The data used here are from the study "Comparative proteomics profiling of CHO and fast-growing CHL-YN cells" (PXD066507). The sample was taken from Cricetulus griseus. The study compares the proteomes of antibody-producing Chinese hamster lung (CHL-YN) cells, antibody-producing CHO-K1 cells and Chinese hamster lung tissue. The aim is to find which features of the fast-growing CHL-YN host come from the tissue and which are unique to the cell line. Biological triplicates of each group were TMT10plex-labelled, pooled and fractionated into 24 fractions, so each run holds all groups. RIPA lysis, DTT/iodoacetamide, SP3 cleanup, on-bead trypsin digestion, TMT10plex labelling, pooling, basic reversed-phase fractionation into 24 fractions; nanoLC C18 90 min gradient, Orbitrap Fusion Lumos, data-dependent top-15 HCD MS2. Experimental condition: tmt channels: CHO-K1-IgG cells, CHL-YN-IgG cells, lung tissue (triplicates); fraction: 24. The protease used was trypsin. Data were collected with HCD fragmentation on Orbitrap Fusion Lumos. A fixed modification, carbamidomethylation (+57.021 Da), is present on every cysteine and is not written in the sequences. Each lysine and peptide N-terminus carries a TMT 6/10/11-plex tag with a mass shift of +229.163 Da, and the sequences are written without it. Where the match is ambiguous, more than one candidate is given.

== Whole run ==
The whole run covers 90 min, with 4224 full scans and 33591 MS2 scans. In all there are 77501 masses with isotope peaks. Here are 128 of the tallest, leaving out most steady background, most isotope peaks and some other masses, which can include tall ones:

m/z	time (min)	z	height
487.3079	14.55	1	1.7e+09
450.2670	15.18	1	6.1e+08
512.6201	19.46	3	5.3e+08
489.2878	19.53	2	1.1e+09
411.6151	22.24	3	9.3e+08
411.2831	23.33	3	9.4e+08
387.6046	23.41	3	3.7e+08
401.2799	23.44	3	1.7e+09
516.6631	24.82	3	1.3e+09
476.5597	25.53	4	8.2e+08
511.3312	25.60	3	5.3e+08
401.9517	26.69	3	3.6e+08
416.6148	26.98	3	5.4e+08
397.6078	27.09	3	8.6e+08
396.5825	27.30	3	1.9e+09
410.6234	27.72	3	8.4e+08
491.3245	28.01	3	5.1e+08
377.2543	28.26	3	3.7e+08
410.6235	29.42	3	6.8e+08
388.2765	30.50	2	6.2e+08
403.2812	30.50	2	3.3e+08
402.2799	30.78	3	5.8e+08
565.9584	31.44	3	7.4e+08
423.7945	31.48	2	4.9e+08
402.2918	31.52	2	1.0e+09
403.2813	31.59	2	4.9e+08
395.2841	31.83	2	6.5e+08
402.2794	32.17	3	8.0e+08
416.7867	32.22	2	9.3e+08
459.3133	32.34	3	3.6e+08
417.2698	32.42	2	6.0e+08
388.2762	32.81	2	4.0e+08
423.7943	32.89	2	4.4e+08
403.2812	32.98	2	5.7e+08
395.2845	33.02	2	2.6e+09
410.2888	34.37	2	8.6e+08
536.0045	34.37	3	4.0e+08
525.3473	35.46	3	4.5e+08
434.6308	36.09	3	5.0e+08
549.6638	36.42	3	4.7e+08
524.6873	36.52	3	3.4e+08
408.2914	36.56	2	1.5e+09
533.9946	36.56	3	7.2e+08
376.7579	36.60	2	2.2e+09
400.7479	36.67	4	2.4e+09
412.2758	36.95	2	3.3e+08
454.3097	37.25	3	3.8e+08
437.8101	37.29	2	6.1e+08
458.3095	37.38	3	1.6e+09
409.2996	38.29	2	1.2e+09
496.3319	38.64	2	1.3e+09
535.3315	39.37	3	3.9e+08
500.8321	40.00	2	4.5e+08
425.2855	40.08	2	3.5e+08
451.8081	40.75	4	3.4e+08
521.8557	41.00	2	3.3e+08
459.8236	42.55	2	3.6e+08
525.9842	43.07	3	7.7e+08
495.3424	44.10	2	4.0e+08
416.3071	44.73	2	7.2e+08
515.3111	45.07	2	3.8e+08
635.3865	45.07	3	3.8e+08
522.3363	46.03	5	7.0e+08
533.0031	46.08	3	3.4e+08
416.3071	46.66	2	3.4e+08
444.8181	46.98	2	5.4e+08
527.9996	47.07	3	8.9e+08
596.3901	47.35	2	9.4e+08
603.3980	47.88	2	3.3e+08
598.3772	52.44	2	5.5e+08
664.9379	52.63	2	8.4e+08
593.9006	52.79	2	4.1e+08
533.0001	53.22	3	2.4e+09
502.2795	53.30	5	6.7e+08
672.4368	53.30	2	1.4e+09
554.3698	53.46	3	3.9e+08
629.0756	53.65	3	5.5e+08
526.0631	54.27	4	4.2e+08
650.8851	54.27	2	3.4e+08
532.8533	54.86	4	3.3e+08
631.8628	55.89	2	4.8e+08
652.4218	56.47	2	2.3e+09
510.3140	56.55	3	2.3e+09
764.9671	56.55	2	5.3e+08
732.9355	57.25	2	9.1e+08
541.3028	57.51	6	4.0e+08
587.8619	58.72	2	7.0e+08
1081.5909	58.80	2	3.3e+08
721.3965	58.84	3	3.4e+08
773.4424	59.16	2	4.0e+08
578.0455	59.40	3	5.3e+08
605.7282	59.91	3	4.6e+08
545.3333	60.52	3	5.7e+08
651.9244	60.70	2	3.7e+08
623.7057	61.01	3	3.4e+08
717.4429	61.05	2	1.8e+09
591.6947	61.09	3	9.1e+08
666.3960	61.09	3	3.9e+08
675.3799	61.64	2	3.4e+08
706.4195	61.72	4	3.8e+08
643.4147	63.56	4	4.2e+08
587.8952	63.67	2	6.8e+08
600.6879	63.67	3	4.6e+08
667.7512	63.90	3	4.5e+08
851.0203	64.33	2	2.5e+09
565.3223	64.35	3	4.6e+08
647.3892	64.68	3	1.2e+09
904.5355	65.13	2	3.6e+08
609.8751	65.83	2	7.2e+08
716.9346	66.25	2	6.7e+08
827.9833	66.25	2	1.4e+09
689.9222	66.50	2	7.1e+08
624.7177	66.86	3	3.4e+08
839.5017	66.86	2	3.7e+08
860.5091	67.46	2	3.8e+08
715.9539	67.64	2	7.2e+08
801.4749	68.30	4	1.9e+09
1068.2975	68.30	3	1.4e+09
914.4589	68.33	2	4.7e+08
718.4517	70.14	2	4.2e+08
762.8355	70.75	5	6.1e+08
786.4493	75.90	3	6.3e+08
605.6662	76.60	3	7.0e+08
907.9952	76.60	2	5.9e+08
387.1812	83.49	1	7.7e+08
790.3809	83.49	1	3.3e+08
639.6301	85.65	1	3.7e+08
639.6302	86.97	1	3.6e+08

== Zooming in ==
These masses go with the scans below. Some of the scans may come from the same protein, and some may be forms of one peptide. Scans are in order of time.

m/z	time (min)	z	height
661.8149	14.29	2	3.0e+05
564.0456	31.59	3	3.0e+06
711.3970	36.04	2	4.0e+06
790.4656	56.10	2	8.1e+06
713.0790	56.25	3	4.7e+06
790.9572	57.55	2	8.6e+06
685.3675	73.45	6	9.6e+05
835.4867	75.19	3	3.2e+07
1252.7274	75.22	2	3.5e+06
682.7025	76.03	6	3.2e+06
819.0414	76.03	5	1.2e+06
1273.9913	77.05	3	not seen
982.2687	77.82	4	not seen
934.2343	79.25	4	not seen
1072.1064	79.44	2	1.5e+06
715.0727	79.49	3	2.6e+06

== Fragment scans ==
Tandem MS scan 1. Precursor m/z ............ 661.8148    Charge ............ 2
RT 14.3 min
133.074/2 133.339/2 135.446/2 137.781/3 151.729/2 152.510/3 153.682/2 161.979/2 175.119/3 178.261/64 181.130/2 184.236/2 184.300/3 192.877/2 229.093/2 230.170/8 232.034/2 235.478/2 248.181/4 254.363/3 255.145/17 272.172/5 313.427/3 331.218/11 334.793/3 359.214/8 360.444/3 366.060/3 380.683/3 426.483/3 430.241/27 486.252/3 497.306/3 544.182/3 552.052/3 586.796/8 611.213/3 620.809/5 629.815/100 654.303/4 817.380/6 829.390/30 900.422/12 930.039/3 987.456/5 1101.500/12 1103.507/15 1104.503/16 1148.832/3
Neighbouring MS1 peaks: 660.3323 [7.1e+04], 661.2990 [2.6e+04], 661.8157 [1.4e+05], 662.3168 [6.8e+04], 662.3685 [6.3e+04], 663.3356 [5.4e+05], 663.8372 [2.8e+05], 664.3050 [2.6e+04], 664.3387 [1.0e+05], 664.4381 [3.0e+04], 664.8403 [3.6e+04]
Peak annotations:
y1 +R	175.119
y2 +P	272.172
y4 +AS	430.241
y8	817.380
b1 +E	359.214
y2-NH3	255.145
y9-CH4SO	900.422
b6-CH4SO	829.390
b8-CH4SO	987.456
a1	331.218
parent-CH4SO 2+	629.815
cleaved tag	230.170
Sequence: EM(ox)SQGDASPR [moderate]
Source protein: Human immunodeficiency virus type I enhancer binding protein 2 (Hivep2, G3H6W6), if the peptide is right

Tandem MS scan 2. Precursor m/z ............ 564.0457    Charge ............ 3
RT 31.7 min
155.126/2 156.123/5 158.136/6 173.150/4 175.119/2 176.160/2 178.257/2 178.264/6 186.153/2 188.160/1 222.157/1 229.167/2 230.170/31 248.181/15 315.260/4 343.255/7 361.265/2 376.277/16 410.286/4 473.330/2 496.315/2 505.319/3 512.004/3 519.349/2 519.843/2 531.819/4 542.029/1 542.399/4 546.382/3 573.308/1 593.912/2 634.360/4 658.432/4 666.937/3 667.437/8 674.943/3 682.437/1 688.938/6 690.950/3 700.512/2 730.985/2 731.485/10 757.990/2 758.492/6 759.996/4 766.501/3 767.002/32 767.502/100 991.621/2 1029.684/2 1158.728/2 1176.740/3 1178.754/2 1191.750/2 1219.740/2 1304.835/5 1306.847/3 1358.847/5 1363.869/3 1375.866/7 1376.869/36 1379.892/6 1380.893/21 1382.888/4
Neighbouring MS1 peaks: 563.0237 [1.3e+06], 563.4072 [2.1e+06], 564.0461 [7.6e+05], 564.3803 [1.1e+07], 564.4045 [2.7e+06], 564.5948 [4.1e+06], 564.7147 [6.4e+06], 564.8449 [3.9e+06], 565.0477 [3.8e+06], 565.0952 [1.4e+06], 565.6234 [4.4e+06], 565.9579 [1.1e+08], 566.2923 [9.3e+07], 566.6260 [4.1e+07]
Peak annotations: none made
Sequence: no confident match

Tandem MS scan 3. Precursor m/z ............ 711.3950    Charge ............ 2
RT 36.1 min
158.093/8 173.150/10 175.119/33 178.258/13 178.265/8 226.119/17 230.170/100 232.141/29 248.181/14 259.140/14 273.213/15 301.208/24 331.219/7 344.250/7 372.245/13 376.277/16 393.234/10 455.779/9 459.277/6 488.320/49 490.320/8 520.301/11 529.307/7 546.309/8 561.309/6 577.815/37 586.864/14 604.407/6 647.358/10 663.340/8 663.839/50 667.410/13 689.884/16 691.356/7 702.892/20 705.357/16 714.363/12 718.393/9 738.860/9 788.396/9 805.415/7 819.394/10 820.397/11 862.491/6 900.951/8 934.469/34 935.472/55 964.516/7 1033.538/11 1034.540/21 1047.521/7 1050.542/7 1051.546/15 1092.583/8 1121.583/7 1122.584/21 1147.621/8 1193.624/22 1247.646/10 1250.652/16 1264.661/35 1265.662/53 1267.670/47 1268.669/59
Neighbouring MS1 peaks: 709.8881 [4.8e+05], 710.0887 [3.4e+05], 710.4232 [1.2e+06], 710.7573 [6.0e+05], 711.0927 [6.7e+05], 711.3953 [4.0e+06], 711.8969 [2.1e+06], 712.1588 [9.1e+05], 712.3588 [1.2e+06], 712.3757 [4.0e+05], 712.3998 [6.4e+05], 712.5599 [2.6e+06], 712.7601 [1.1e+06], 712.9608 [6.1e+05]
Peak annotations:
y1 +R	175.119
y4 +VIT	488.320
y10	1050.542
y11 +A	1121.583
b1 +A	301.208
b2 +A	372.245
b3 +S	459.277
b4 +S	546.309
b5 +T	647.358
b6 +A	718.393
b8 +TD	934.469
b9 +V	1033.538
y1-NH3	158.093
y2-NH3	259.140
a1	273.213
a2	344.250
cleaved tag	230.170
Sequence: AASSTATDVITR [very strong]
Source protein: CD109 antigen (H671_4g11682, A0A061I994)

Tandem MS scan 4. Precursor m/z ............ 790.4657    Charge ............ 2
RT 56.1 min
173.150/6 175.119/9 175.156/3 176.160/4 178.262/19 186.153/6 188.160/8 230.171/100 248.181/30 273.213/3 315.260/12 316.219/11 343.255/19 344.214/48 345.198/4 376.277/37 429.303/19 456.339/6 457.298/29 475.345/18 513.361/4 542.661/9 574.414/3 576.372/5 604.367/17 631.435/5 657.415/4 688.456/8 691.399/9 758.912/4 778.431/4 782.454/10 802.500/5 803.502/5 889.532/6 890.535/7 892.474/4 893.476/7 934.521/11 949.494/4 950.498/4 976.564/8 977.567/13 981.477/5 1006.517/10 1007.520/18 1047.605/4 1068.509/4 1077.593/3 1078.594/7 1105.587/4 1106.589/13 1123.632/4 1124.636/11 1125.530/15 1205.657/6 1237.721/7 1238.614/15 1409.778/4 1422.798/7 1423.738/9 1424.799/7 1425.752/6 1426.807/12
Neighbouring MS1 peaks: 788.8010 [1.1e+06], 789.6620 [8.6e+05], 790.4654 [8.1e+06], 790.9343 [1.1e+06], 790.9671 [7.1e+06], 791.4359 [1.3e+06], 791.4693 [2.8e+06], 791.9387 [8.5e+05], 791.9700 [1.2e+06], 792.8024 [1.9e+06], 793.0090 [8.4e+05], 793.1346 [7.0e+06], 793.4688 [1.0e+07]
Peak annotations:
y1 +K	376.277
y2 +V	475.345
y3 +V	574.414
y4 +G	631.435
y5 +G	688.456
y6 +N	802.500
y7 +S	889.532
y8 +S	976.564
y9 +F	1123.632
b1 +N	344.214
b2 +L	457.298
b3 +F	604.367
b4 +S	691.399
b5 +S	778.431
b6 +N	892.474
b7 +G	949.494
b8 +G	1006.517
b9 +V	1105.587
a1	316.219
a2	429.303
a3	576.372
a9	1077.593
cleaved tag	230.171
y6 isotope	803.502
b7 isotope	950.498
Sequence: NLFSSNGGVVK [very strong]
Source protein: Polypyrimidine tract-binding protein 1 (LOC113838085, A0A8C2LBW3)

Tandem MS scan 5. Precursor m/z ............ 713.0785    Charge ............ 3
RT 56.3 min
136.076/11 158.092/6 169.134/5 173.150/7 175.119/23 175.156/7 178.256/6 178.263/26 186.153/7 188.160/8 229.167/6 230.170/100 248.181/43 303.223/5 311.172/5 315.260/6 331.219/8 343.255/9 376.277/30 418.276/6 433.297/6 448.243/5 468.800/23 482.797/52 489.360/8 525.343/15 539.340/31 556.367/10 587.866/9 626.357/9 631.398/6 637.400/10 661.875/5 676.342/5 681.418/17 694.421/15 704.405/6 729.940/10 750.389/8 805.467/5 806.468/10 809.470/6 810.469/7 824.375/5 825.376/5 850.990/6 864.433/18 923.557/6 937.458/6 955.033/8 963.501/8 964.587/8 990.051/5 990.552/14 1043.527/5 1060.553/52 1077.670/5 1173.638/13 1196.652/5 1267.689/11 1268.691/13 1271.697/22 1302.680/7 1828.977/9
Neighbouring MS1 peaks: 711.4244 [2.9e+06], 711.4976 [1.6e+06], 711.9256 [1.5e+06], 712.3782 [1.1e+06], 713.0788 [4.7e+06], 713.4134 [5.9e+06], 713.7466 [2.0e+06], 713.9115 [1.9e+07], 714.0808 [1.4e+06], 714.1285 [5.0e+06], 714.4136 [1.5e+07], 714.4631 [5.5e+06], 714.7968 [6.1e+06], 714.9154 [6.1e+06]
Peak annotations:
y1 +R	175.119
y6	750.389
y7 +N	864.433
y8 +V	963.501
y9 +P	1060.553
y10 +L	1173.638
y11 +E	1302.680
b1 +T	331.219
b3 2+ +FK	418.276
b4 +E	964.587
b4 2+	482.797
b5 +L	1077.670
b5 2+	539.340
b6 2+ +P	587.866
b7 2+ +V	637.400
b8 2+ +N	694.421
b9 2+ +A	729.940
b11 2+ +QN	850.990
y1-NH3	158.092
y9-NH3	1043.527
a1	303.223
PVN internal	311.172
Y immonium	136.076
cleaved tag	230.170
Sequence: TFKELPVNAQNYVR [very strong]
Source protein: Adenylosuccinate synthetase isozyme 2 (ADSS, V5QSN9)

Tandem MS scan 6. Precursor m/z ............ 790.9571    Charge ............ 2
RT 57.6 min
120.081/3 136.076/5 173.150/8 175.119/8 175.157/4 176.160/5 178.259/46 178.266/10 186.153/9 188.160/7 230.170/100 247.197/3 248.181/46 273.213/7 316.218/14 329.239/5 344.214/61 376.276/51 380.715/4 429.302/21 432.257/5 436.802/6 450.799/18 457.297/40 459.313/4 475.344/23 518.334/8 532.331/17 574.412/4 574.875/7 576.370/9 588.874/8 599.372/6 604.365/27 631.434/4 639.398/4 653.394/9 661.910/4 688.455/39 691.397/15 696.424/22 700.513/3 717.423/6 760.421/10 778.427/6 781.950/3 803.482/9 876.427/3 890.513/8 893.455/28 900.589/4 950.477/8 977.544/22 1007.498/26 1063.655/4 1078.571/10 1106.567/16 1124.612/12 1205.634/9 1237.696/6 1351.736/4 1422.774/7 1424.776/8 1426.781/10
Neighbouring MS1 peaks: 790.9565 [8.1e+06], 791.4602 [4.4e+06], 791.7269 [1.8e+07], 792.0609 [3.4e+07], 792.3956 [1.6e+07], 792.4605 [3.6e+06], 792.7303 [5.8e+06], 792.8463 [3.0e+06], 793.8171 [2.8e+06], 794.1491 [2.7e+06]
Compared with scan 4, this peptide measures about 0.98 Da heavier. Recurring here: that scan's b3, b4, b5, y1, y2, y3, y4 and y5. Moved by the same mass: scan 4's b6 to 893.455, b7 to 950.477, b8 to 1007.498, b9 to 1106.567, y6 to 803.482.
Peak annotations:
y1 +K	376.276
y2 +V	475.344
y3 +V	574.412
y4 +G	631.434
y5 +G	688.455
y6 +N(deam)	803.482
y7 +S	890.513
y8 +S	977.544
y9 +F	1124.612
y10 +L	1237.696
b1 +N	344.214
b2 +L	457.297
b3 +F	604.365
b4 +S	691.397
b5 +S	778.427
b6 +N(deam)	893.455
b7 +G	950.477
b8 +G	1007.498
b9 +V	1106.567
b10 +V	1205.634
b5-H2O	760.421
b6-NH3	876.427
a1	316.218
a2	429.302
a3	576.370
a9	1078.571
parent-H2O 2+	781.950
F immonium	120.081
cleaved tag	230.170
Sequence: NLFSSN(deam)GGVVK [very strong]
Source protein: Polypyrimidine tract-binding protein 1 (LOC113838085, A0A8C2LBW3)

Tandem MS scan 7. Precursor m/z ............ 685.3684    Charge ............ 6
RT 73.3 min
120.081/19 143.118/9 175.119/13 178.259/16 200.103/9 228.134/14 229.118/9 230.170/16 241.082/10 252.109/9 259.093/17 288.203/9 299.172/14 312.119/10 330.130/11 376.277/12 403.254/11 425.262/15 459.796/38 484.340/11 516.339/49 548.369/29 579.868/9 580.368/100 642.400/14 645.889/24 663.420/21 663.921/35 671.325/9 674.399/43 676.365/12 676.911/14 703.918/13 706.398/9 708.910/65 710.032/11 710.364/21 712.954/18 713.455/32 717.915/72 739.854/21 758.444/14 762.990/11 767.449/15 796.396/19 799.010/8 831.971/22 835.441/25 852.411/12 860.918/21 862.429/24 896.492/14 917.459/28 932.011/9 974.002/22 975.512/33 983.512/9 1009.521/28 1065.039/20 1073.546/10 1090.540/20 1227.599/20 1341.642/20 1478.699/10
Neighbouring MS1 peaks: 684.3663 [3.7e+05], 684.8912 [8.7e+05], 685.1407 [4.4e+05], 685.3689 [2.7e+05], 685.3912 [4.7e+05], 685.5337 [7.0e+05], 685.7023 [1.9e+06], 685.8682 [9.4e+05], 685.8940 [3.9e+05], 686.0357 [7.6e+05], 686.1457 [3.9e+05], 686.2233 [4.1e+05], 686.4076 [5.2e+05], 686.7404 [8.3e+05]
Peak annotations:
y1 +R	175.119
y2 +L	288.203
y3 +H	425.262
y5 +NH	676.365
y7 +GE	862.429
y8 +L	975.512
y9 +D	1090.540
y10 +H	1227.599
y11 +N	1341.642
y11 2+	671.325
y12 +H	1478.699
y12 2+	739.854
y13 2+ +L	796.396
y14 2+ +E	860.918
y15 2+ +I	917.459
y16 2+ +L	974.002
y17 2+ +A	1009.521
y18 2+ +Q	1073.546
b3 2+ +KM(ox)A	403.254
b4 2+ +L	459.796
b5 2+ +I	516.339
b6 2+ +Q	580.368
b7 2+ +M	645.889
b8 2+ +G	674.399
b9 2+ +S	717.915
b10 2+ +V	767.449
b11 2+ +E	831.971
b12 2+ +E	896.492
b13 2+ +A	932.011
y14-NH3 2+	852.411
y18-NH3 2+	1065.039
b9-H2O 2+	708.910
b10-H2O 2+	758.444
QA internal	200.103
VQ internal	228.134
VE internal	229.118
EE-H2O internal	241.082
HN internal	252.109
EE internal	259.093
AVQ internal	299.172
EEA-H2O internal	312.119
EEA internal	330.130
cleaved tag	230.170
Sequence: KM(ox)ALIQMGSVEEAVQALIELHNHDLGENHHLR [very strong]
Source protein: Polypyrimidine tract-binding protein 1 (LOC113838085, A0A8C2LBW3)

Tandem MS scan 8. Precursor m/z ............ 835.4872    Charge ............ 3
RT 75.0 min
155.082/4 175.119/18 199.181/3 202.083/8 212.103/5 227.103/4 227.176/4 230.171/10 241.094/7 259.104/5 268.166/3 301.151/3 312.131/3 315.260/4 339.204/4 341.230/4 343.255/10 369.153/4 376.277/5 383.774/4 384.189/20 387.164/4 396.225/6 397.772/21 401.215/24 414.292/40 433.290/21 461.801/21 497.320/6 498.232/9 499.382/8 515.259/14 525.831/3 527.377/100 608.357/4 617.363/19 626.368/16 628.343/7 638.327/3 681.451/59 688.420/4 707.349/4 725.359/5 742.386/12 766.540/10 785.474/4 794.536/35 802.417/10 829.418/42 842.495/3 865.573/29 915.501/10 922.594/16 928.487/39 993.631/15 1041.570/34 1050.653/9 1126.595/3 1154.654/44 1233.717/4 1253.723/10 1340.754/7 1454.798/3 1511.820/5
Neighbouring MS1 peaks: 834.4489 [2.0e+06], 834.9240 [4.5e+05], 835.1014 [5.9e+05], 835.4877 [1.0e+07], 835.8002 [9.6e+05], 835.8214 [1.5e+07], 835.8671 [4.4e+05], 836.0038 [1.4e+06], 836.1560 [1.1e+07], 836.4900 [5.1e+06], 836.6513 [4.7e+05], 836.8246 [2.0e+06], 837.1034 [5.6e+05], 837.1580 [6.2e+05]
Peak annotations:
y1 +R	175.119
y3 +PE	401.215
y4 +N	515.259
y5 +L	628.343
y6 +N	742.386
y7 +S	829.418
y8 +V	928.487
y9 +L	1041.570
y10 +L	1154.654
y11 +V	1253.723
y12 +S	1340.754
y13 +N	1454.798
y14 +G	1511.820
b1 +I	343.255
b2 +A	414.292
b3 +I	527.377
b5 +PG	681.451
b6 +L	794.536
b7 +A	865.573
b8 +G	922.594
b9 +A	993.631
b10 +G	1050.653
y3-NH3	384.189
y4-NH3	498.232
y6-NH3	725.359
b12-H2O	1233.717
a1	315.260
a3	499.382
a6	766.540
PG internal	155.082
LL-CO internal	199.181
NS internal	202.083
NP internal	212.103
PE internal	227.103
LL internal	227.176
GNS-H2O internal	241.094
GNS internal	259.104
IPG internal	268.166
NSV internal	301.151
AIPG internal	339.204
PGLAG internal	396.225
cleaved tag	230.171
Sequence: IAIPGLAGAGNSVLLVSNLNPER [very strong]
Source protein: Polypyrimidine tract-binding protein 1 (LOC113838085, A0A8C2LBW3)

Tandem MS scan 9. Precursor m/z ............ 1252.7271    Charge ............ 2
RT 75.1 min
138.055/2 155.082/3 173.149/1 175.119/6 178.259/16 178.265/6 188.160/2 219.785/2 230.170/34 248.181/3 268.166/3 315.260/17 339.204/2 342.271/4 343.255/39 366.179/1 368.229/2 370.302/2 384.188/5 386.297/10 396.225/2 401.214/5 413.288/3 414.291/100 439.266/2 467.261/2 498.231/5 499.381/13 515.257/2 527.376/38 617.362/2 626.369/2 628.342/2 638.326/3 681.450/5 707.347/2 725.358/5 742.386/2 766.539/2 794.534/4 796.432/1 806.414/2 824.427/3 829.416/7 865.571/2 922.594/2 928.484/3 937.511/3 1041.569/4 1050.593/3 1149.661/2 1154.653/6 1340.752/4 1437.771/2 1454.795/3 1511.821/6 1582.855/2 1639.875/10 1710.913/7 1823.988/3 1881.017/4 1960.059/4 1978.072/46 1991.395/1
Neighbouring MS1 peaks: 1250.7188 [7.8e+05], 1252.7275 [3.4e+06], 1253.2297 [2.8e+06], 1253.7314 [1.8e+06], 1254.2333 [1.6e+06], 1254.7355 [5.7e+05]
Same neutral mass as scan 8, at another charge and at about the same time. Shared peaks include that scan's y6, y7, y8, y9, y10, y12, y13 and y14.
Peak annotations:
y1 +R	175.119
y3 +PE	401.214
y4 +N	515.257
y5 +L	628.342
y6 +N	742.386
y7 +S	829.416
y8 +V	928.484
y9 +L	1041.569
y10 +L	1154.653
y12 +SV	1340.752
y13 +N	1454.795
y14 +G	1511.821
y15 +A	1582.855
y16 +G	1639.875
y17 +A	1710.913
y18 +L	1823.988
y19 +G	1881.017
y20 +P	1978.072
b1 +I	343.255
b2 +A	414.291
b3 +I	527.376
b5 +PG	681.450
b6 +L	794.534
b7 +A	865.571
b8 +G	922.594
y3-NH3	384.188
y4-NH3	498.231
y6-NH3	725.358
y13-NH3	1437.771
y20-H2O	1960.059
a1	315.260
a2	386.297
a3	499.381
a6	766.539
PG internal	155.082
IPG internal	268.166
AIPG internal	339.204
PGLAG internal	396.225
PGLAGA internal	467.261
cleaved tag	230.170
Sequence: IAIPGLAGAGNSVLLVSNLNPER [very strong]
Source protein: Polypyrimidine tract-binding protein 1 (LOC113838085, A0A8C2LBW3)

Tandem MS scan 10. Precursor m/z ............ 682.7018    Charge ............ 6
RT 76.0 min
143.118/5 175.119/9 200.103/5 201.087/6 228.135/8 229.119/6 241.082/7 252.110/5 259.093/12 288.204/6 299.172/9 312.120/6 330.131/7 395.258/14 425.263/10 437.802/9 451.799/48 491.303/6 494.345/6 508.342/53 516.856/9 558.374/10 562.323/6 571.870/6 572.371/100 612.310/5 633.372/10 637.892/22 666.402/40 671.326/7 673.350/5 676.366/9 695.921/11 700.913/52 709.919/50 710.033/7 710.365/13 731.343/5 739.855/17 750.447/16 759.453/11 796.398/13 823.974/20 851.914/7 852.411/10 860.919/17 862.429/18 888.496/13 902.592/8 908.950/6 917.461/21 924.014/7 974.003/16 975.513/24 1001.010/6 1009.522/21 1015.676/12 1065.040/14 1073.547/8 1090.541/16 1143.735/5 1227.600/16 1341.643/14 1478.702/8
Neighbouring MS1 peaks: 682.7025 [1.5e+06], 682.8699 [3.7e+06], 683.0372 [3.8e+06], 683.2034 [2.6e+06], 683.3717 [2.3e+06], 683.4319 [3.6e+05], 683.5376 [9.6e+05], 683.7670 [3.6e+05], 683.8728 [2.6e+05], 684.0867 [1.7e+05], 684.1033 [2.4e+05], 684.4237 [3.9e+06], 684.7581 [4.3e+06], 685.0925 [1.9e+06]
Against scan 7, the neutral mass is about 16.00 Da lighter. The peaks in common include that scan's y12, y12 2+, y13 2+, y14 2+, y15 2+, y16 2+, y17 2+ and y18 2+. Shifted by that mass, divided by the ion's charge: scan 7's b3 2+ to 395.258, b4 2+ to 451.799, b5 2+ to 508.342, b6 2+ to 572.371, b7 2+ to 637.892.
Peak annotations:
y1 +R	175.119
y2 +L	288.204
y3 +H	425.263
y4 +H	562.323
y5 +N	676.366
y7 +GE	862.429
y8 +L	975.513
y9 +D	1090.541
y10 +H	1227.600
y11 +N	1341.643
y11 2+	671.326
y12 +H	1478.702
y12 2+	739.855
y13 2+ +L	796.398
y14 2+ +E	860.919
y15 2+ +I	917.461
y16 2+ +L	974.003
y17 2+ +A	1009.522
y17 3+	673.350
y18 2+ +Q	1073.547
b3 2+ +KMA	395.258
b4 +L	902.592
b4 2+	451.799
b5 +I	1015.676
b5 2+	508.342
b6 +Q	1143.735
b6 2+	572.371
b7 2+ +M	637.892
b8 2+ +G	666.402
b9 2+ +S	709.919
b10 2+ +V	759.453
b11 2+ +E	823.974
b12 2+ +E	888.496
b13 2+ +A	924.014
y12-NH3 2+	731.343
y14-H2O 2+	851.914
y14-NH3 2+	852.411
y15-NH3 2+	908.950
y17-NH3 2+	1001.010
y18-NH3 2+	1065.040
b9-H2O 2+	700.913
b10-H2O 2+	750.447
QA internal	200.103
EA internal	201.087
VQ internal	228.135
VE internal	229.119
EE-H2O internal	241.082
HN internal	252.110
EE internal	259.093
AVQ internal	299.172
EEA-H2O internal	312.120
EEA internal	330.131
Sequence: KMALIQMGSVEEAVQALIELHNHDLGENHHLR [very strong]
Source protein: Polypyrimidine tract-binding protein 1 (LOC113838085, A0A8C2LBW3)

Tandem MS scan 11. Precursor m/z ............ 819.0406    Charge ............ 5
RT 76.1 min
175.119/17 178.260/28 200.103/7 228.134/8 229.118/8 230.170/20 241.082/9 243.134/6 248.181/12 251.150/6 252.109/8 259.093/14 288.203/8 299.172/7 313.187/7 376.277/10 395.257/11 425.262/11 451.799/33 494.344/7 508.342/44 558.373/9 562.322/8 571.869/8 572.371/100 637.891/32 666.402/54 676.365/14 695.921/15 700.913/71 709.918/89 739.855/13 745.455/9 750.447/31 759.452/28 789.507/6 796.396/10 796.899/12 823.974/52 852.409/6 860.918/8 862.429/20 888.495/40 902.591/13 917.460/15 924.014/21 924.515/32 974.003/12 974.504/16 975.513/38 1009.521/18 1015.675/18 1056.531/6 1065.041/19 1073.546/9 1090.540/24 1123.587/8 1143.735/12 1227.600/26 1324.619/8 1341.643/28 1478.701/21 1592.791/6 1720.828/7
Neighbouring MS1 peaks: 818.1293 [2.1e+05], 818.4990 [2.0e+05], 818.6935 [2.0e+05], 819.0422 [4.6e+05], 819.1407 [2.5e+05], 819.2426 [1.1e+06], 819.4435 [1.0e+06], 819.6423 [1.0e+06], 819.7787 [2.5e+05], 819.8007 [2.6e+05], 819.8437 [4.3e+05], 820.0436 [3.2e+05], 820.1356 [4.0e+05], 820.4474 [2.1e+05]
The same neutral mass as scan 10, in a different charge state and at about the same time. Recurring here: that scan's y12, y12 2+, y13 2+, y14 2+, y15 2+, y16 2+, y17 2+ and y18 2+.
Peak annotations:
y1 +R	175.119
y2 +L	288.203
y3 +H	425.262
y4 +H	562.322
y5 +N	676.365
y7 +GE	862.429
y8 +L	975.513
y9 +D	1090.540
y10 +H	1227.600
y11 +N	1341.643
y12 +H	1478.701
y12 2+	739.855
y13 2+ +L	796.396
y14 +E	1720.828
y14 2+	860.918
y15 2+ +I	917.460
y16 2+ +L	974.003
y17 2+ +A	1009.521
y18 2+ +Q	1073.546
b3 +KMA	789.507
b3 2+	395.257
b4 +L	902.591
b4 2+	451.799
b5 +I	1015.675
b5 2+	508.342
b6 +Q	1143.735
b6 2+	572.371
b7 2+ +M	637.891
b8 2+ +G	666.402
b9 2+ +S	709.918
b10 2+ +V	759.452
b11 2+ +E	823.974
b12 2+ +E	888.495
b13 2+ +A	924.014
y11-NH3	1324.619
y14-NH3 2+	852.409
y18-NH3 2+	1065.041
b9-H2O 2+	700.913
b10-H2O 2+	750.447
QA internal	200.103
VQ internal	228.134
VE internal	229.118
EE-H2O internal	241.082
IE internal	243.134
LH internal	251.150
HN internal	252.109
EE internal	259.093
AVQ internal	299.172
QAL internal	313.187
cleaved tag	230.170
y13 2+ isotope	796.899
b13 2+ isotope	924.515
y16 2+ isotope	974.504
Sequence: KMALIQMGSVEEAVQALIELHNHDLGENHHLR [very strong]
Source protein: Polypyrimidine tract-binding protein 1 (LOC113838085, A0A8C2LBW3)

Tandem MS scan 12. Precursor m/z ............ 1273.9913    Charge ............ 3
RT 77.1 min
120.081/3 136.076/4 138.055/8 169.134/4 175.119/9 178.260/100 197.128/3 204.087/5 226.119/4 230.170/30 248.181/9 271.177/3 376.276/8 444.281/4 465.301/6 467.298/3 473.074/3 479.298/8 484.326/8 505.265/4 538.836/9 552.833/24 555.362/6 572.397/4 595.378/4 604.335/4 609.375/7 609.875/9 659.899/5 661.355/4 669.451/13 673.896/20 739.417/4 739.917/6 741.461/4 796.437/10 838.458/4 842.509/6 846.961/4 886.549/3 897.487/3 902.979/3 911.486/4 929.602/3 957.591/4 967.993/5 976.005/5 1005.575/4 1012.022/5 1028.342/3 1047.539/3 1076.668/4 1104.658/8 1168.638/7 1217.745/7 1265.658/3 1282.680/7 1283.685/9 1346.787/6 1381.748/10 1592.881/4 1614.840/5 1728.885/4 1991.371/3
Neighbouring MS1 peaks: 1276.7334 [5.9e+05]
Peak annotations:
y1 +R	175.119
y4 +PVL	484.326
y5 +A	555.362
y7 +SV	741.461
y8 +T	842.509
y9 +Y	1005.575
y10 +Y	1168.638
y11 +N	1282.680
y12 +V	1381.748
b4	886.549
b5 +A	957.591
b5 2+	479.298
b6 +F	1104.658
b6 2+	552.833
b7 +I	1217.745
b7 2+	609.375
b8 +E	1346.787
b8 2+	673.896
b9 2+ +M	739.417
b10 2+ +N	796.437
b11 2+ +T	846.961
b12 2+ +E	911.486
b13 2+ +E	976.005
y2-NH3	271.177
y4-NH3	467.298
y11-NH3	1265.658
b12-NH3 2+	902.979
a6	1076.668
PV-CO internal	169.134
PV internal	197.128
F immonium	120.081
Y immonium	136.076
cleaved tag	230.170
b7 2+ isotope	609.875
b9 2+ isotope	739.917
y11 isotope	1283.685
Sequence: GKNQAFIEMNTEEAANTMVNYYTSVAPVLR [very strong]
Source protein: Polypyrimidine tract-binding protein 1 (LOC113838085, A0A8C2LBW3)

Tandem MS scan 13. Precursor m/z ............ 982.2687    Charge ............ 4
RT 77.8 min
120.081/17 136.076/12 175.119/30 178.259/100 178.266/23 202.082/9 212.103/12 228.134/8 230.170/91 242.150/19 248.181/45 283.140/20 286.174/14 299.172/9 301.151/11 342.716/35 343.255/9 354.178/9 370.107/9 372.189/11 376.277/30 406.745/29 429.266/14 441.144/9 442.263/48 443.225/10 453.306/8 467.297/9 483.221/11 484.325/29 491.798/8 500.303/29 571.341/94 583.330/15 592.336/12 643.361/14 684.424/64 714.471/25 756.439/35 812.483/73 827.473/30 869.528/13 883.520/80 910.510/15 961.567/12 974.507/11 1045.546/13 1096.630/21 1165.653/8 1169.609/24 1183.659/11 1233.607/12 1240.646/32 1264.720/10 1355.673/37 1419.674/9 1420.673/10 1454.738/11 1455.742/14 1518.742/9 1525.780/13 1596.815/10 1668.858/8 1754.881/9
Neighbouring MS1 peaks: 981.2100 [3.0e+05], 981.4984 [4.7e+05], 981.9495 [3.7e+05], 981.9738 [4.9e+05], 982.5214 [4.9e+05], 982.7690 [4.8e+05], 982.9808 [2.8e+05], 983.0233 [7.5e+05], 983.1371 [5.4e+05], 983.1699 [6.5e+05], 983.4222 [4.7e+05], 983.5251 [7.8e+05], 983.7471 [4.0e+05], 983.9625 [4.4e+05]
Peak annotations:
y1 +R	175.119
y4 +PVL	484.325
y7 +GQS	756.439
y8 +A	827.473
y9 +M(ox)	974.507
y10 +A	1045.546
y12 +GM	1233.607
y14 +DA	1419.674
y15 +V	1518.742
b2 +AQ	429.266
b3 +A	500.303
b4 +A	571.341
b5 +L	684.424
b6 +Q	812.483
b7 +A	883.520
b9 +VN	1096.630
b10 +S	1183.659
y4-NH3	467.297
y9-CH4SO	910.510
y12-CH4SO	1169.609
y13-CH4SO	1240.646
y14-CH4SO	1355.673
y15-CH4SO	1454.738
y16-CH4SO	1525.780
y17-CH4SO	1596.815
y19-CH4SO	1754.881
b10-H2O	1165.653
b11-H2O	1264.720
NS internal	202.082
VQ internal	228.134
LQ internal	242.150
VNS-H2O internal	283.140
QAV internal	299.172
VNS internal	301.151
AVNS internal	372.189
cleaved tag	230.170
y14 isotope	1420.673
y15-CH4SO isotope	1455.742
Sequence: AQAALQAVNSVQSGNLALAASAAAVDAGMAM(ox)AGQSPVLR [strong]
Source protein: Polypyrimidine tract-binding protein 1 (LOC113838085, A0A8C2LBW3)

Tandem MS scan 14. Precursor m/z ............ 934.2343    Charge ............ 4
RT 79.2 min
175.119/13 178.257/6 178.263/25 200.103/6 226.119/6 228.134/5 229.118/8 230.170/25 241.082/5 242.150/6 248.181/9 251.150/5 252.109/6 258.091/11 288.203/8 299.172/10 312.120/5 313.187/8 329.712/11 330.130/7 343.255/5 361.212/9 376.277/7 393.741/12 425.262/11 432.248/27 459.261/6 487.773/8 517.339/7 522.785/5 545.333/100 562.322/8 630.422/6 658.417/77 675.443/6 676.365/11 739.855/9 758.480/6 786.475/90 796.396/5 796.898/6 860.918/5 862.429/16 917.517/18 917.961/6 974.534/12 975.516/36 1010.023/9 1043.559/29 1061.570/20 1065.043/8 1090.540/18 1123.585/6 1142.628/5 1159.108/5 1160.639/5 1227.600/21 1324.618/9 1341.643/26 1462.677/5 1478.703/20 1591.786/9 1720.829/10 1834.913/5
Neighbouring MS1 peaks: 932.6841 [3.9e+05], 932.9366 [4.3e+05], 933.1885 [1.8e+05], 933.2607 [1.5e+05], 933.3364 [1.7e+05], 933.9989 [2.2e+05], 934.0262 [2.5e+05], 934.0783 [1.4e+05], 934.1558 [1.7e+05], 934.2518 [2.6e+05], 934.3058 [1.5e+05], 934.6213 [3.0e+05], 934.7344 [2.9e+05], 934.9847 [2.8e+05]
Compared with scan 11, the neutral mass is about 357.26 Da lighter. Shared peaks include that scan's y9, y10, y11, y12, y12 2+, y13 2+, y14 and y14 2+. Shifted by that mass: that scan's b3 to 432.248 (b2 here), b4 to 545.333 (b3 here), b5 to 658.417 (b4 here), b6 to 786.475 (b5 here).
Peak annotations:
y1 +R	175.119
y2 +L	288.203
y3 +H	425.262
y4 +H	562.322
y5 +N	676.365
y7 +GE	862.429
y8 +L	975.516
y9 +D	1090.540
y10 +H	1227.600
y11 +N	1341.643
y12 +H	1478.703
y12 2+	739.855
y13 +L	1591.786
y13 2+	796.396
y14 +E	1720.829
y14 2+	860.918
b1 +M	361.212
b2 +A	432.248
b3 +L	545.333
b4 +I	658.417
b5 +Q	786.475
b6 +M	917.517
b7 +G	974.534
b8 +S	1061.570
b9 +V	1160.639
y11-NH3	1324.618
y18-NH3 2+	1065.043
b8-H2O	1043.559
b9-H2O	1142.628
a3	517.339
a4	630.422
a5	758.480
QA internal	200.103
VQ internal	228.134
VE internal	229.118
IQ internal	242.150
LH internal	251.150
HN internal	252.109
AVQ internal	299.172
EEA-H2O internal	312.120
QAL internal	313.187
EEA internal	330.130
cleaved tag	230.170
y13 2+ isotope	796.898
Sequence: MALIQMGSVEEAVQALIELHNHDLGENHHLR [very strong]
Source protein: Polypyrimidine tract-binding protein 1 (LOC113838085, A0A8C2LBW3)

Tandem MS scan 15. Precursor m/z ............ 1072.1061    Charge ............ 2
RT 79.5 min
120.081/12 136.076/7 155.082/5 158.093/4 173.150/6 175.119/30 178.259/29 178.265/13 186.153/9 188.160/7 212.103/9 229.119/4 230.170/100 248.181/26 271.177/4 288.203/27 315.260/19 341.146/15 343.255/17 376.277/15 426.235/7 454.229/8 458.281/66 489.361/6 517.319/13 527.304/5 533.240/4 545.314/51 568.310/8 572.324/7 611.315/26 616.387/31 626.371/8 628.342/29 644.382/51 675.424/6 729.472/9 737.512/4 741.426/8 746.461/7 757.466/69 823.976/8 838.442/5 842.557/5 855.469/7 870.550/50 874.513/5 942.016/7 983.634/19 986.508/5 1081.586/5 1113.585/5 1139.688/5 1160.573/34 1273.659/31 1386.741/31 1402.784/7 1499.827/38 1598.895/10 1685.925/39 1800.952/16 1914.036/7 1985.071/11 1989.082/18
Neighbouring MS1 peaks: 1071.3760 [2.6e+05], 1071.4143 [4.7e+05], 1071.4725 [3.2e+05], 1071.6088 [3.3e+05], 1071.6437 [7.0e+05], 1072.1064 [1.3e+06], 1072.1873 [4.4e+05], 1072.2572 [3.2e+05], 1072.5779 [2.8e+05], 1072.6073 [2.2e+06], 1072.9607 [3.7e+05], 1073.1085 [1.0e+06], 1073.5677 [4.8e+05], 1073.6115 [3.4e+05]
Peak annotations:
y1 +R	175.119
y2 +L	288.203
y6	628.342
y7 +L	741.426
y8 +N	855.469
y9 +M	986.508
y11 +SS	1160.573
y12 +L	1273.659
y13 +L	1386.741
y14 +L	1499.827
y15 +V	1598.895
y16 +S	1685.925
y17 +D	1800.952
b1 +L	343.255
b2 +D	458.281
b3 +S	545.314
b4 +V	644.382
b5 +L	757.466
b6 +L	870.550
b7 +L	983.634
b11	1402.784
y1-NH3	158.093
y2-NH3	271.177
y6-NH3	611.315
y8-NH3	838.442
b3-H2O	527.304
b4-H2O	626.371
b9-H2O	1139.688
a1	315.260
a3	517.319
a4	616.387
a5	729.472
a6	842.557
PG internal	155.082
PGG internal	212.103
PGGE internal	341.146
PGGEL internal	454.229
cleaved tag	230.170
Sequence: LDSVLLLSSMNLPGGELR [very strong]
Source protein: Exosome complex component RRP4 (Exosc2, A0A8C2M4Y0)

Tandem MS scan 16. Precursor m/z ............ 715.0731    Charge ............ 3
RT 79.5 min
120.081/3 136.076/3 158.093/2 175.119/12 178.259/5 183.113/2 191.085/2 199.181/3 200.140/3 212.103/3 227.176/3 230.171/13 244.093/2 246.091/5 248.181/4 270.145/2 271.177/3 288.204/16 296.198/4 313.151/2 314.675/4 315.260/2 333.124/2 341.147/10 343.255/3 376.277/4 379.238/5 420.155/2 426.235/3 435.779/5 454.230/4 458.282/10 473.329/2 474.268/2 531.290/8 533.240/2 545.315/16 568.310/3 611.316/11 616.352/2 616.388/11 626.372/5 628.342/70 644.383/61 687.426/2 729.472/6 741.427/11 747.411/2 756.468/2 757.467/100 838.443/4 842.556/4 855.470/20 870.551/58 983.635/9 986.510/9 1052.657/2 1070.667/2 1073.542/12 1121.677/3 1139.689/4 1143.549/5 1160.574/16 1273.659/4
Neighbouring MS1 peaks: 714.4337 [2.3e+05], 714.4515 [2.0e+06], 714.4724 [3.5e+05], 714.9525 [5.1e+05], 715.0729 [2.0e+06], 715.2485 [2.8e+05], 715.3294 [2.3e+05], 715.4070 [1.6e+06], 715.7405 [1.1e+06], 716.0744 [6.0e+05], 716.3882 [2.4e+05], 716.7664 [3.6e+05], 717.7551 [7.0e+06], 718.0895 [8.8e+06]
The same neutral mass as scan 15, at another charge and at about the same time. Shared peaks include scan 15's y1, y2, y6, y7, y8, y9, y11 and y12.
Peak annotations:
y1 +R	175.119
y2 +L	288.204
y4 +GE	474.268
y5 +G	531.290
y6 +P	628.342
y6 2+	314.675
y7 +L	741.427
y8 +N	855.470
y9 +M	986.510
y10 +S	1073.542
y11 +S	1160.574
y12 +L	1273.659
b1 +L	343.255
b2 +D	458.282
b3 +S	545.315
b4 +V	644.383
b5 +L	757.467
b6 +L	870.551
b7 +L	983.635
b8 +S	1070.667
y1-NH3	158.093
y2-NH3	271.177
y6-NH3	611.316
y8-NH3	838.443
y11-NH3	1143.549
b4-H2O	626.372
b8-H2O	1052.657
b9-H2O	1139.689
a1	315.260
a4	616.388
a5	729.472
a6	842.556
LL-CO internal	199.181
PGG internal	212.103
LL internal	227.176
GGE internal	244.093
MN internal	246.091
SMN internal	333.124
PGGE internal	341.147
SSMN internal	420.155
PGGEL internal	454.230
cleaved tag	230.171
Sequence: LDSVLLLSSMNLPGGELR [very strong]
Source protein: Exosome complex component RRP4 (Exosc2, A0A8C2M4Y0)

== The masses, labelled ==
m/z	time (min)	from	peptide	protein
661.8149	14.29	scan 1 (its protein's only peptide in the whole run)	EM(ox)SQGDASPR (uncertain)	Hivep2, if the peptide is right (rests on one peptide)
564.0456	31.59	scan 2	unknown	-
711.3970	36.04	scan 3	AASSTATDVITR	CD109 antigen (A0A061I994)
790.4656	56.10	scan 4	NLFSSNGGVVK	Polypyrimidine tract-binding protein 1 (A0A8C2LBW3)
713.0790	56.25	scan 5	TFKELPVNAQNYVR	ADSS
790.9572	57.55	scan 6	NLFSSN(deam)GGVVK	Polypyrimidine tract-binding protein 1 (A0A8C2LBW3)
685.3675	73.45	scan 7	KM(ox)ALIQMGSVEEAVQALIELHNHDLGENHHLR	Polypyrimidine tract-binding protein 1 (A0A8C2LBW3)
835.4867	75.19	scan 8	IAIPGLAGAGNSVLLVSNLNPER	Polypyrimidine tract-binding protein 1 (A0A8C2LBW3)
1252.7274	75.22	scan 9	IAIPGLAGAGNSVLLVSNLNPER	Polypyrimidine tract-binding protein 1 (A0A8C2LBW3)
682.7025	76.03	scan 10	KMALIQMGSVEEAVQALIELHNHDLGENHHLR	Polypyrimidine tract-binding protein 1 (A0A8C2LBW3)
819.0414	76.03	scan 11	KMALIQMGSVEEAVQALIELHNHDLGENHHLR	Polypyrimidine tract-binding protein 1 (A0A8C2LBW3)
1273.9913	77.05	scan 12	GKNQAFIEMNTEEAANTMVNYYTSVAPVLR	Polypyrimidine tract-binding protein 1 (A0A8C2LBW3)
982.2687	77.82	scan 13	AQAALQAVNSVQSGNLALAASAAAVDAGMAM(ox)AGQSPVLR	Polypyrimidine tract-binding protein 1 (A0A8C2LBW3)
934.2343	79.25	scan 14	MALIQMGSVEEAVQALIELHNHDLGENHHLR	Polypyrimidine tract-binding protein 1 (A0A8C2LBW3)
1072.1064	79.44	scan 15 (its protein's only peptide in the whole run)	LDSVLLLSSMNLPGGELR	Exosc2 (rests on one peptide)
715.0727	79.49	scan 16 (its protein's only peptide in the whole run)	LDSVLLLSSMNLPGGELR	Exosc2 (rests on one peptide)

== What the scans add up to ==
- Scans 4, 6, 7, 8, 9, 10, 11, 12, 13 and 14: 6 peptides of Polypyrimidine tract-binding protein 1 (LOC113838085, A0A8C2LBW3). These scans cover residues 92-121, 146-184, 350-372, 496-506 and 516-547 of its 555 residues.